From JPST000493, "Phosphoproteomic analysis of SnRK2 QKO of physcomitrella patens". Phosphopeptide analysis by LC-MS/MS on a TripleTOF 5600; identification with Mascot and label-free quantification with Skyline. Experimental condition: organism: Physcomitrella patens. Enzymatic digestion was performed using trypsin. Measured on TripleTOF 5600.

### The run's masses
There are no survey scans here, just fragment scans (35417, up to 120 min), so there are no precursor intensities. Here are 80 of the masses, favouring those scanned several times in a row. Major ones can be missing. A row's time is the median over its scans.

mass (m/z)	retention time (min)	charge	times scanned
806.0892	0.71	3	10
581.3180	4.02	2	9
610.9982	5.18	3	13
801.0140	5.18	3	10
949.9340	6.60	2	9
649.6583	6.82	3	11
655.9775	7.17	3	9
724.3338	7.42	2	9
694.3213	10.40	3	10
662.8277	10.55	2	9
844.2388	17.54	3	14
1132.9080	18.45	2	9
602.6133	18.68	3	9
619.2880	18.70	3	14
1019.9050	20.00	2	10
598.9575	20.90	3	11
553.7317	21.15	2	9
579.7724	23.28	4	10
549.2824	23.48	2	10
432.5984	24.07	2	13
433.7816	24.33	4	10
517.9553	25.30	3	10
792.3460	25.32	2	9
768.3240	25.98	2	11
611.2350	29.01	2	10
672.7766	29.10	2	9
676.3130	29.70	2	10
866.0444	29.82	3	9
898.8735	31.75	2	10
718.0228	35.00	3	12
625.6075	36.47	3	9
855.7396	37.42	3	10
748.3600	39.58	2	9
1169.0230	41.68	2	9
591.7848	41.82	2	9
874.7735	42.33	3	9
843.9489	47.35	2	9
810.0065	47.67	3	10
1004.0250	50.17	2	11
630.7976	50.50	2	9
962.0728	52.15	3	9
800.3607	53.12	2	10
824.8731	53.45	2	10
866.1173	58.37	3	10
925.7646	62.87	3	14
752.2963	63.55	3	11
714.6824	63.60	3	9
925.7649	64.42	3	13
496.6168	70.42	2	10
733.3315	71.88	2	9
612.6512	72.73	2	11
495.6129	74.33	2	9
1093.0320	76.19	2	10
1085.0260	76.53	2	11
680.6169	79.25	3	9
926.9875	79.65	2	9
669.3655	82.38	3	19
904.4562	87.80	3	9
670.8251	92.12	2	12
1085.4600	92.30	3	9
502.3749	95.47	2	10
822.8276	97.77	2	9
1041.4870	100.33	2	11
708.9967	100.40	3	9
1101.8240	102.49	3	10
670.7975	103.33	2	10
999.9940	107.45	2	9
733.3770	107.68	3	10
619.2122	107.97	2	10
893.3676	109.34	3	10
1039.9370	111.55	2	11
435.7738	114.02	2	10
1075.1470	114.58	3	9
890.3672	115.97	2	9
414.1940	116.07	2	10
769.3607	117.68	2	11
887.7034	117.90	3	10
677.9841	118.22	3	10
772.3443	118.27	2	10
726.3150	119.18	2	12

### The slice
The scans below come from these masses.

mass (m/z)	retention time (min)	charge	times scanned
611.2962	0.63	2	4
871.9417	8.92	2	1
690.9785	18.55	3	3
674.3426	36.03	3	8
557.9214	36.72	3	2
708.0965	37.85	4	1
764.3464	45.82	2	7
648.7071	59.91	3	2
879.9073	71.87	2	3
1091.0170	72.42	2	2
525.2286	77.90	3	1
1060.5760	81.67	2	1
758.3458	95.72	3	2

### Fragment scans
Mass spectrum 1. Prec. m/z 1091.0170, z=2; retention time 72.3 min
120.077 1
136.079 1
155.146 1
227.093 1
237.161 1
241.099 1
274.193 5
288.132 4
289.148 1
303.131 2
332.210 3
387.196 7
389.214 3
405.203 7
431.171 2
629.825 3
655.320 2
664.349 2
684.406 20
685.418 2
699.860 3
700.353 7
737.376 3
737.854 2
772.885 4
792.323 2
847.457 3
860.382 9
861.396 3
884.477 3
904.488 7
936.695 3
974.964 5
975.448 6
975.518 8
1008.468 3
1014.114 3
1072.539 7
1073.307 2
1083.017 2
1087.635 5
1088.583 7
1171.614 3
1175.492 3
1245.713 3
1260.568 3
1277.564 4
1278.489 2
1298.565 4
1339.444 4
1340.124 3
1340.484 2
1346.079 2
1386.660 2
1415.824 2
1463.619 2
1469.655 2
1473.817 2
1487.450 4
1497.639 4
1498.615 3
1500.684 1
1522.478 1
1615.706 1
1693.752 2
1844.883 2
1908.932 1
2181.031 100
Assignments: 389.214 y3, 684.406 y6, 847.457 y7, 904.488 y8, 975.518 y9, 1277.564 b12, 1497.639 b14, 1693.752 b16, 2181.031 precursor
ID: GLEDM(ox)M(ox)NNGVLAGYPVVDVR
P(correct): 90%
Close rivals: none

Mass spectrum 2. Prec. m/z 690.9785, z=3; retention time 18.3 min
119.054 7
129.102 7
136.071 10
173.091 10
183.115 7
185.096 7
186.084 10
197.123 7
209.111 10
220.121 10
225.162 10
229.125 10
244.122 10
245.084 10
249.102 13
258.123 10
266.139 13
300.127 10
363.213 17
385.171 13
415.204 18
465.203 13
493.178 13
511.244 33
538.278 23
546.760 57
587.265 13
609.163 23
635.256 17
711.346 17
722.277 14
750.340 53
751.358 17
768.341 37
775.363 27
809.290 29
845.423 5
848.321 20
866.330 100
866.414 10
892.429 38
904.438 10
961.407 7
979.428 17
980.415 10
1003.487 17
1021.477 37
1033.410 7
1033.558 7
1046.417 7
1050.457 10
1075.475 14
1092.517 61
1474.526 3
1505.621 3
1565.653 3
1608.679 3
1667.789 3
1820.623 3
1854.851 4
Assignments: 635.256 y5, 722.277 y6, 866.330 y8, 979.428 y9, 1050.457 y10, 892.429 b8, 1021.477 b9, 511.244 b9^2+, 1092.517 b10, 546.760 b10^2+, 129.102 y1-H2O, 768.341 y8-H3PO4, 848.321 y8-H2O, 961.407 y9-H2O, 1033.410 y10-NH3, 249.102 b2-NH3, 775.363 b7-H2O, 1075.475 b10-NH3
ID: QHPM(ox)PVSVEAIGSSSSS(ph)FK
P(correct): 30%
Close rivals: QHPM(ox)PVSVEAIGSSSS(ph)SFK (prob. 30%); QHPM(ox)PVSVEAIGSSS(ph)SSFK (prob. 20%); QHPM(ox)PVSVEAIGSS(ph)SSSFK (prob. 10%)
The peaks do not settle the modification site.

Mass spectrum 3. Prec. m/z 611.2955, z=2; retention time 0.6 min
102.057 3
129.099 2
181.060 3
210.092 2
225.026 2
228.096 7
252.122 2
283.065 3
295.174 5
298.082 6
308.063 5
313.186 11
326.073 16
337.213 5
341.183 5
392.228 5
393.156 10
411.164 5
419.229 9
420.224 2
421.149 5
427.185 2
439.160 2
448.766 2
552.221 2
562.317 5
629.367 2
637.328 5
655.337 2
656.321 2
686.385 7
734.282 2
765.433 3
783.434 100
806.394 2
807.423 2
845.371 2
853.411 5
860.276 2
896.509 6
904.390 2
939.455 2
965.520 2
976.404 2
Assignments: 419.229 y4, 629.367 y6, 686.385 y7, 783.434 y8, 392.228 y8^2+, 896.509 y9, 448.766 y9^2+, 225.026 b2, 326.073 b3, 439.160 b4, 765.433 y8-H2O, 228.096 b3-H3PO4, 308.063 b3-H2O, 341.183 b4-H3PO4, 421.149 b4-H2O, 298.082 a3, 411.164 a4, 562.317 precursor-H3PO4^2+
ID: S(ph)GTIPGPLSGQK
P(correct): 98%
Close rivals: none

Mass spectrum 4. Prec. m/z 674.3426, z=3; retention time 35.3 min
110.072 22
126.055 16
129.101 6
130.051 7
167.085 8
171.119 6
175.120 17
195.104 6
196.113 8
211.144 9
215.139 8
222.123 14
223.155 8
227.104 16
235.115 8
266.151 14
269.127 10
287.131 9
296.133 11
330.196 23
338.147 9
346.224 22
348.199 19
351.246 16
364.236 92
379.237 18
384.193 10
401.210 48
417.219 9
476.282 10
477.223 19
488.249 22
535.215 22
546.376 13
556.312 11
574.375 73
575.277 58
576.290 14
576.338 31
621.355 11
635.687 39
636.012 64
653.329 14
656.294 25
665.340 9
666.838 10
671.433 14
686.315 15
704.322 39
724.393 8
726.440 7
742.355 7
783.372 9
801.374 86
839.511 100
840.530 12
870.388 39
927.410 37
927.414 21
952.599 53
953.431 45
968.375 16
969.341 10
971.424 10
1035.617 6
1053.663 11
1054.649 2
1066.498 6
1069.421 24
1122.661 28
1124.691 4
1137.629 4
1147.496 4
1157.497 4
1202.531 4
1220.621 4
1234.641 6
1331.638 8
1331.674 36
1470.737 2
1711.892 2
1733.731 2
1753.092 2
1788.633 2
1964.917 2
Assignments: 175.120 y1, 401.210 y3, 488.249 y4, 575.277 y5, 704.322 y6, 801.374 y7, 968.375 y8, 1069.421 y9, 535.215 y9^2+, 364.236 b3, 574.375 b5, 671.433 b6, 839.511 b8, 952.599 b9, 1053.663 b10, 1220.621 b11, 287.131 y2-NH3, 384.193 y3-NH3, 686.315 y6-H2O, 783.372 y7-H2O, 870.388 y8-H3PO4, 971.424 y9-H3PO4, 346.224 b3-H2O, 1035.617 b10-H2O, 1122.661 b11-H3PO4, 546.376 a5, 211.144 internal-PI, 215.139 internal-IT, 227.104 internal-PE, 266.151 internal-PPA, 379.237 internal-IPPA, 110.072 immonium H
ID: LIHPIPPAITS(ph)PESSPER
P(correct): 50%
Close rivals: LIHPLPPAITS(ph)PESSPER (prob. 50%)
Mass alone cannot separate the I and L versions.

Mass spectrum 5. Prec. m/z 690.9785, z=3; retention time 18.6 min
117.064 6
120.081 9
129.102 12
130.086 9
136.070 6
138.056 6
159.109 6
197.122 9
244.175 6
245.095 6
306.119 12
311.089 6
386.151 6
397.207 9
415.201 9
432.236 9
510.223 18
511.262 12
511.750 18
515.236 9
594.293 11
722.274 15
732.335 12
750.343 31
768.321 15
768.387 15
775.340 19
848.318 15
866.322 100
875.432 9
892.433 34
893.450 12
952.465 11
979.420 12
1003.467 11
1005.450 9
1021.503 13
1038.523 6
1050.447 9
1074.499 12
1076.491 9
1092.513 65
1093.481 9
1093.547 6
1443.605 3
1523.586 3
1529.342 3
Assignments: 722.274 y6, 866.322 y8, 979.420 y9, 1050.447 y10, 892.433 b8, 1092.513 b10, 129.102 y1-H2O, 130.086 y1-NH3, 848.318 y8-H2O, 952.465 y10-H3PO4, 1003.467 b9-H2O, 1074.499 b10-H2O, 594.293 b11-H2O^2+, 245.095 internal-PM(ox), 120.081 immonium F
ID: QHPM(ox)PVSVEAIGSSSS(ph)SFK
P(correct): 30%
Close rivals: QHPM(ox)PVSVEAIGSSS(ph)SSFK (prob. 20%); QHPM(ox)PVSVEAIGSS(ph)SSSFK (prob. 20%); QHPM(ox)PVSVEAIGSSSSS(ph)FK (prob. 15%)
The peaks do not settle the modification site.

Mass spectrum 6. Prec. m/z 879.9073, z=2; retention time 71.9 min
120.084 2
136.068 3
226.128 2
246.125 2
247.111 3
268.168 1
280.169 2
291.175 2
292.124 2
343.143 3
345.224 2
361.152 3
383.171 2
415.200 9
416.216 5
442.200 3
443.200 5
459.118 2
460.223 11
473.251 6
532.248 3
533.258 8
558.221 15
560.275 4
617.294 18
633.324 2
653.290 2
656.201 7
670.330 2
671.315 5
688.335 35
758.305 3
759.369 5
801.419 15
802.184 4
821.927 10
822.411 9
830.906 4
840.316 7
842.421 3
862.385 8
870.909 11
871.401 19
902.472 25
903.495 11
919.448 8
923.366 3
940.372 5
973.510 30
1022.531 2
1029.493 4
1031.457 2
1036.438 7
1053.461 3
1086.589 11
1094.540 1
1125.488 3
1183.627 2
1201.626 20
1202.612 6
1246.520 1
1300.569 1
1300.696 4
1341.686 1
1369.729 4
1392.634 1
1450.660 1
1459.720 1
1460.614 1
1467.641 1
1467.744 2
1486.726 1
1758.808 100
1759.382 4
Assignments: 473.251 y5, 560.275 y6, 617.294 y7, 688.335 y8, 801.419 y9, 902.472 y10, 973.510 y11, 1086.589 y12, 1201.626 y13, 1300.696 y14, 292.124 b2, 670.330 y8-H2O, 671.315 y8-NH3, 1183.627 y13-H2O, 1369.729 y15-H3PO4, 1450.660 y15-NH3, 361.152 b3-H3PO4, 460.223 b4-H3PO4, 656.201 b5-NH3, 759.369 b7-H3PO4, 840.316 b7-NH3, 940.372 b8-H2O, 1053.461 b9-H2O, 1125.488 b10-NH3, 1486.726 b16-H3PO4, 830.906 precursor-H3PO4^2+, 870.909 precursor-H2O^2+, 871.401 precursor-NH3^2+, 1758.808 precursor
ID: QYS(ph)VDLATIAGSGPSGR
P(correct): 99%
Close rivals: none

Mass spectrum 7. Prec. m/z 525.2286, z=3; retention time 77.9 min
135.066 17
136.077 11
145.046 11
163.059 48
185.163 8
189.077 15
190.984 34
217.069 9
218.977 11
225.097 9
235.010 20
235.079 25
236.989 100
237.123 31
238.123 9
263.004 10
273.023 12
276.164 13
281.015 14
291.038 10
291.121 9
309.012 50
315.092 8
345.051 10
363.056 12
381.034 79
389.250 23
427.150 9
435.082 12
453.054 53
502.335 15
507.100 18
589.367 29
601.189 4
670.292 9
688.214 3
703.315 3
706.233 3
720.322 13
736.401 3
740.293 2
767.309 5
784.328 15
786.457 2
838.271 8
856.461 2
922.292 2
Assignments: 276.164 y2, 389.250 y3, 502.335 y4, 589.367 y5, 736.401 y6, 225.097 b2, 838.271 b8, 740.293 b8-H3PO4
ID: SHS(ph)GSTSNM(ox)SLLTR
P(correct): 30%
Close rivals: SHSGS(ph)TSNM(ox)SLLTR (prob. 30%); SHSGST(ph)SNM(ox)SLLTR (prob. 15%); SHSGSTS(ph)NM(ox)SLLTR (prob. 15%)
The peaks do not settle the modification site.

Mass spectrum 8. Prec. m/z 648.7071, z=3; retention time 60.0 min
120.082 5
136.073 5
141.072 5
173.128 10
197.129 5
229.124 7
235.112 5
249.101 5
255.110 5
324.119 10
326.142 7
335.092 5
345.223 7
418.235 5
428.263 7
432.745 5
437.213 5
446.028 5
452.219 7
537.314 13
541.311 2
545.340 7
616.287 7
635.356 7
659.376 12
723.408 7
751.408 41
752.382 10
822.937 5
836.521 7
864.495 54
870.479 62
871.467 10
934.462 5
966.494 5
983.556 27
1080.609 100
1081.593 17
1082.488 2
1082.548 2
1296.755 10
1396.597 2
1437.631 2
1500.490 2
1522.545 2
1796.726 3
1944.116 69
Assignments: 345.223 y3, 545.340 y5, 659.376 y6, 870.479 y9, 983.556 y10, 1080.609 y11, 751.408 b7, 864.495 b8, 432.745 b8^2+, 723.408 a7, 326.142 internal-GGPN, 437.213 internal-DAHI
ID: VSLKDAHIPLGGPNSIIGR
P(correct): 90%
Close rivals: none

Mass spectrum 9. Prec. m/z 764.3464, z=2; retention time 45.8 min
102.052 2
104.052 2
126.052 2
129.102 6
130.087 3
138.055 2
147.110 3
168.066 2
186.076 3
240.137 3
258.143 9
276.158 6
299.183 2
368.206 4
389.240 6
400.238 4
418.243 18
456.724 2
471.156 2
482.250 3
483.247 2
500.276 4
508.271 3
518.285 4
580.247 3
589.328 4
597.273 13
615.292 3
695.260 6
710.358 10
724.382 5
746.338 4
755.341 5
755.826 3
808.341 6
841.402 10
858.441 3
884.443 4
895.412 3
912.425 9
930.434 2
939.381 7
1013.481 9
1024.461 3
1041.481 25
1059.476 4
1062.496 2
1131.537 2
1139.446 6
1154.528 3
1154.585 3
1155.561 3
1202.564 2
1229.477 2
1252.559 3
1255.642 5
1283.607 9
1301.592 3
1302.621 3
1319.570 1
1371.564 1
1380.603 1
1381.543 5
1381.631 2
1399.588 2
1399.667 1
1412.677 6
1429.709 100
Assignments: 147.110 y1, 276.158 y2, 389.240 y3, 518.285 y4, 589.328 y5, 1062.496 y9, 1371.564 y12, 299.183 b3, 695.260 b6, 808.341 b7, 939.381 b8, 1139.446 b10, 1252.559 b11, 129.102 y1-H2O, 130.087 y1-NH3, 258.143 y2-H2O, 500.276 y4-H2O, 1131.537 y10-H3PO4, 1202.564 y11-H3PO4, 368.206 b4-H3PO4, 482.250 b5-H3PO4, 597.273 b6-H3PO4, 710.358 b7-H3PO4, 841.402 b8-H3PO4, 912.425 b9-H3PO4, 456.724 b9-H3PO4^2+, 1041.481 b10-H3PO4, 1154.585 b11-H3PO4, 1283.607 b12-H3PO4, 755.341 precursor-H2O^2+, 755.826 precursor-NH3^2+, 104.052 immonium M
ID: RAAS(ph)NDLMAELEK
P(correct): 99%
Close rivals: none

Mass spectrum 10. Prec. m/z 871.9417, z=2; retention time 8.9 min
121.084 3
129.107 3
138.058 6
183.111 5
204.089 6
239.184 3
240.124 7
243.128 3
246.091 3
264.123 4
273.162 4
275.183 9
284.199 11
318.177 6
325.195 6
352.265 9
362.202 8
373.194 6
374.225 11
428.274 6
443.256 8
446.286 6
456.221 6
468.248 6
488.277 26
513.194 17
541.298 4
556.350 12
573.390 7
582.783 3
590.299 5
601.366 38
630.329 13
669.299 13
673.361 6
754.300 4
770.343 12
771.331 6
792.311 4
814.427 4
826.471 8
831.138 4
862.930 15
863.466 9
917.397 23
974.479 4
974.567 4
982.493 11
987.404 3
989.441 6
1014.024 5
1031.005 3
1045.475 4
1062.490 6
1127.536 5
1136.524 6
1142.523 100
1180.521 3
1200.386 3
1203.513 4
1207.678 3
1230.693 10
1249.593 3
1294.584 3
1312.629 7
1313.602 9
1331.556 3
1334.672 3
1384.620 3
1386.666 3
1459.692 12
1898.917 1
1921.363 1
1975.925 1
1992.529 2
Assignments: 362.202 y3, 513.194 y4, 669.299 y6, 770.343 y7, 917.397 y8, 1045.475 y10, 1142.523 y11, 1312.629 y13, 1459.692 y14, 284.199 b3, 601.366 b6, 826.471 b9, 1230.693 b13, 1294.584 y13-H2O, 862.930 precursor-H2O^2+
ID: VAIFGLPGAFTGVC(triox)SQK
P(correct): 90%
Close rivals: none

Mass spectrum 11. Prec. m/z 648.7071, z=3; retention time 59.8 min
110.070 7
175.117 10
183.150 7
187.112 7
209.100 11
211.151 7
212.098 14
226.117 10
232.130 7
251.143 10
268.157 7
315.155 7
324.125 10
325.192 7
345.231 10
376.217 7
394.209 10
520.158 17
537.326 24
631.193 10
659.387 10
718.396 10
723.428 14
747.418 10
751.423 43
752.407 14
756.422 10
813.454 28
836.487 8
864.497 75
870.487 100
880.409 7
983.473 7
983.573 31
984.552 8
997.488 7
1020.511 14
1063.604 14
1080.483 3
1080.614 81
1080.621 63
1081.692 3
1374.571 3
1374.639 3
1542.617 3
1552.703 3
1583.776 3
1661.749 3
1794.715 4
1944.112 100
The same precursor as scan 8 and at about the same time. Recurring here: scan 8's b7, b8, y3, y6, y9, y10 and y11.
Assignments: 175.117 y1, 345.231 y3, 659.387 y6, 756.422 y7, 813.454 y8, 870.487 y9, 983.573 y10, 1080.614 y11, 751.423 b7, 864.497 b8, 1063.604 y11-NH3, 1944.112 precursor, 110.070 immonium H
ID: VSLKDAHIPLGGPNSIIGR
P(correct): 99%
Close rivals: none

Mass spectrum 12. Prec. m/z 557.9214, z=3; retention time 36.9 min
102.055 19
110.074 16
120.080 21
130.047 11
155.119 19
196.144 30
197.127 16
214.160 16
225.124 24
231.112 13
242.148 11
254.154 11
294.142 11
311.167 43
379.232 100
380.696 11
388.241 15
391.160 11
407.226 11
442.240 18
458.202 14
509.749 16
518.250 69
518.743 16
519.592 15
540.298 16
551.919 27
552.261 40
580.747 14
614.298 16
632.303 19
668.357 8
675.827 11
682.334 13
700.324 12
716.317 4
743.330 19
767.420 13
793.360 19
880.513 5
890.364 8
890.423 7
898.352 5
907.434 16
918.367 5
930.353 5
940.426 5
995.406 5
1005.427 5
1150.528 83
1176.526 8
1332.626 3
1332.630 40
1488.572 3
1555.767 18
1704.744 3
Assignments: 388.241 y3, 380.696 y6^2+, 907.434 y7, 518.250 y8^2+, 1150.528 y9, 632.303 y10^2+, 242.148 b2, 614.298 y5-NH3, 743.330 y6-NH3, 890.423 y7-NH3, 1332.630 y11-H3PO4, 225.124 b2-NH3, 311.167 b3-H3PO4, 700.324 b12-H3PO4^2+, 551.919 precursor-H2O^3+, 391.160 internal-DQF, 102.055 immonium E, 120.080 immonium F
ID: QLS(ph)IDQFENEGRR
P(correct): 99%
Close rivals: none

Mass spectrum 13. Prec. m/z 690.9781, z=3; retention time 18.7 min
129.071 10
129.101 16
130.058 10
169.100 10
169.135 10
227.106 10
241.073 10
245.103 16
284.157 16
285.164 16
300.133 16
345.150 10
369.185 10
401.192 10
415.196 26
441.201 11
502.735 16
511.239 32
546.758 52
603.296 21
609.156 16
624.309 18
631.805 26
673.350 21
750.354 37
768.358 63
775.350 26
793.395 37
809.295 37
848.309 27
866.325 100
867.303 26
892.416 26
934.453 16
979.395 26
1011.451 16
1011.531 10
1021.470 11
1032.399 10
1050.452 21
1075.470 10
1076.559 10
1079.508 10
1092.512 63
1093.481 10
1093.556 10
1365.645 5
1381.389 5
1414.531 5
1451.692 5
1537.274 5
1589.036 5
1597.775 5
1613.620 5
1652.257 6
Assignments: 809.295 y7, 866.325 y8, 979.395 y9, 1050.452 y10, 892.416 b8, 1021.470 b9, 511.239 b9^2+, 1092.512 b10, 546.758 b10^2+, 603.296 b11^2+, 631.805 b12^2+, 129.101 y1-H2O, 624.309 y6-H3PO4, 768.358 y8-H3PO4, 848.309 y8-H2O, 345.150 b6-NH3^2+, 775.350 b7-H2O, 502.735 b9-NH3^2+, 1075.470 b10-NH3, 284.157 internal-PVS
ID: QHPM(ox)PVSVEAIGSSSSS(ph)FK
P(correct): 30%
Close rivals: QHPM(ox)PVSVEAIGSSS(ph)SSFK (prob. 25%); QHPM(ox)PVSVEAIGSSSS(ph)SFK (prob. 25%); QHPM(ox)PVSVEAIGSS(ph)SSSFK (prob. 10%)
The peaks do not settle the modification site.

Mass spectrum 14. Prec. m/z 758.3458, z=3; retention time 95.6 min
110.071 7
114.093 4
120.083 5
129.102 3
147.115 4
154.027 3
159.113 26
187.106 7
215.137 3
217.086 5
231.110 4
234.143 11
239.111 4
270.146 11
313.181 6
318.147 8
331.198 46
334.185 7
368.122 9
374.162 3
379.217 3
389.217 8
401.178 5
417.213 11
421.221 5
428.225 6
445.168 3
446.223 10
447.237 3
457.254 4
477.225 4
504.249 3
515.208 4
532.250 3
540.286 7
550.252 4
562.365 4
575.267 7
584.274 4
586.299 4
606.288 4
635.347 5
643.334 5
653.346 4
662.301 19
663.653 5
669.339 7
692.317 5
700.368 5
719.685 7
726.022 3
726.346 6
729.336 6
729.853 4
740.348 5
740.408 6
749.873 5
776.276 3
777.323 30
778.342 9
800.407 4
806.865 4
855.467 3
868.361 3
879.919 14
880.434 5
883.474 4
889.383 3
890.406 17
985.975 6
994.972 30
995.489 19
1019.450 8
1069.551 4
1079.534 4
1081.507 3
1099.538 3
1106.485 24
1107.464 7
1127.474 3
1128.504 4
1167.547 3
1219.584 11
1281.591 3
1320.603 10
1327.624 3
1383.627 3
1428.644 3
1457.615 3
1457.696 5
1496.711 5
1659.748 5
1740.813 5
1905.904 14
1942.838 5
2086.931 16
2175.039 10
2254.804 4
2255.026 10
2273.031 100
Assignments: 147.115 y1, 234.143 y2, 331.198 y3, 446.223 y4, 575.267 y5, 662.301 y6, 777.323 y7, 890.406 y8, 1019.450 y9, 1106.485 y10, 1219.584 y11, 1320.603 y12, 1457.696 y13, 729.336 y13^2+, 879.919 y16^2+, 1905.904 y17, 2086.931 y18, 187.106 b2, 368.122 b3, 1167.547 b10, 584.274 b10^2+, 1383.627 b12, 692.317 b12^2+, 1496.711 b13, 1942.838 b17, 129.102 y1-H2O, 313.181 y3-H2O, 1740.813 y16-H2O, 994.972 y18-H3PO4^2+, 270.146 b3-H3PO4, 417.213 b4-H3PO4, 504.249 b5-H3PO4, 428.225 b8-H3PO4^2+, 1069.551 b10-H3PO4, 643.334 b12-H3PO4^2+, 159.113 a2, 2273.031 precursor, 215.137 internal-TI, 239.111 internal-HT, 110.071 immonium H, 120.083 immonium F
ID: SVT(ph)FSTIHTLSELDSEDPSK
P(correct): 95%
Close rivals: none

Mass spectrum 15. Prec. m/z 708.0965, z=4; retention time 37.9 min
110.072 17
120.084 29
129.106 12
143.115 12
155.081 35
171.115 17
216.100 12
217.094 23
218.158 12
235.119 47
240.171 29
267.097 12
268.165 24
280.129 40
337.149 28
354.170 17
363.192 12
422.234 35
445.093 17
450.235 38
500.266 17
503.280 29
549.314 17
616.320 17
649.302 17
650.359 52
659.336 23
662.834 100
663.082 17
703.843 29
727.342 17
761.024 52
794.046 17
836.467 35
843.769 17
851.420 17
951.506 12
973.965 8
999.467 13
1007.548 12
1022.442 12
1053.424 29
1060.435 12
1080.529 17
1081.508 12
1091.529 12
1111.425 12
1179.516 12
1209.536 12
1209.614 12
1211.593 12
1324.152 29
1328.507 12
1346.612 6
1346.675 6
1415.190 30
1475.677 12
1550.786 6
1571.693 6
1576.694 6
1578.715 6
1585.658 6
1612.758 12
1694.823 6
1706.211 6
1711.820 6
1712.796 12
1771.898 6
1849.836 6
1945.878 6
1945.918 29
Assignments: 836.467 y7, 951.506 y8, 1080.529 y9, 1346.612 y11, 1475.677 y12, 1612.758 y13, 1711.820 y14, 1945.918 y16, 649.302 y16^3+, 761.024 y19^3+, 794.046 y20^3+, 1324.152 y23^2+, 280.129 b3, 337.149 b4, 450.235 b5, 549.314 b6, 650.359 b7, 727.342 b20^3+, 1081.508 b20-H2O^2+, 155.081 a2, 703.843 precursor-NH3^4+, 1415.190 precursor^2+, 268.165 internal-PGL, 110.072 immonium H
ID: (pyro)-QAPGLVTPHPHVHEHEEDSVFTNIR
P(correct): 99%
Close rivals: none

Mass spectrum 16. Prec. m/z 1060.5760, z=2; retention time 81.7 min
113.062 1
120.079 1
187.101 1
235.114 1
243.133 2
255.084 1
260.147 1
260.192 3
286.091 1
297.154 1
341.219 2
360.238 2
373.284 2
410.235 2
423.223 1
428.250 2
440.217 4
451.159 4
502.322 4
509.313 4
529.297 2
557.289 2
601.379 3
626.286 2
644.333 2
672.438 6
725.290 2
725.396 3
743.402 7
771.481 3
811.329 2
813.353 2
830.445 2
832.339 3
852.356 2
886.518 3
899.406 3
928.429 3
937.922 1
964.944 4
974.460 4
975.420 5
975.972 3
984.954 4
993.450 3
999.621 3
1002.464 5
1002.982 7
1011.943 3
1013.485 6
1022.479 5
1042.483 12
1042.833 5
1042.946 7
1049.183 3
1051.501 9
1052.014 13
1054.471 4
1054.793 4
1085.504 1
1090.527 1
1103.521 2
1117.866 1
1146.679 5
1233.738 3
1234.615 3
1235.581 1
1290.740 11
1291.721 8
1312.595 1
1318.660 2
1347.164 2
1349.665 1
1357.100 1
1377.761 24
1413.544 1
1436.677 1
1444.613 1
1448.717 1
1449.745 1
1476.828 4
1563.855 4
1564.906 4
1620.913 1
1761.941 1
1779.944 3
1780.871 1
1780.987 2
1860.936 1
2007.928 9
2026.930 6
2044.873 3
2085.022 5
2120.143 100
Assignments: 260.192 y2, 373.284 y3, 502.322 y4, 672.438 y6, 886.518 y8, 999.621 y9, 1146.679 y10, 1290.740 y12, 1377.761 y13, 1476.828 y14, 1563.855 y15, 1779.944 y17, 341.219 b4, 428.250 b5, 557.289 b6, 644.333 b7, 743.402 b8, 974.460 b11, 1234.615 b13, 1349.665 b14, 1448.717 b15, 1860.936 b19, 1761.941 y17-H2O, 410.235 b5-H2O, 725.396 b8-H2O, 1103.521 b12-H2O, 529.297 a6, 2120.143 precursor, 120.079 immonium F
ID: AGIVSESVSGSFIDVAVELLK
P(correct): 99%
Close rivals: none

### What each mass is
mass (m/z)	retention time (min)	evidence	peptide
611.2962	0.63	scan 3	S(ph)GTIPGPLSGQK
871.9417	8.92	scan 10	VAIFGLPGAFTGVC(triox)SQK
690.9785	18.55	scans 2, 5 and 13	QHPM(ox)PVSVEAIGSSSSS(ph)FK (site uncertain)
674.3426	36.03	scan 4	LIHPIPPAITS(ph)PESSPER (I or L uncertain)
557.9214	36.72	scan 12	QLS(ph)IDQFENEGRR
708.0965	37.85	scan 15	(pyro)-QAPGLVTPHPHVHEHEEDSVFTNIR
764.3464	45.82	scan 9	RAAS(ph)NDLMAELEK
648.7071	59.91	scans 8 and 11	VSLKDAHIPLGGPNSIIGR
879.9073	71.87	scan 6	QYS(ph)VDLATIAGSGPSGR
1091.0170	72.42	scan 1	GLEDM(ox)M(ox)NNGVLAGYPVVDVR
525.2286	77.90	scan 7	SHS(ph)GSTSNM(ox)SLLTR (site uncertain)
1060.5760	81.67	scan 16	AGIVSESVSGSFIDVAVELLK
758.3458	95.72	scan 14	SVT(ph)FSTIHTLSELDSEDPSK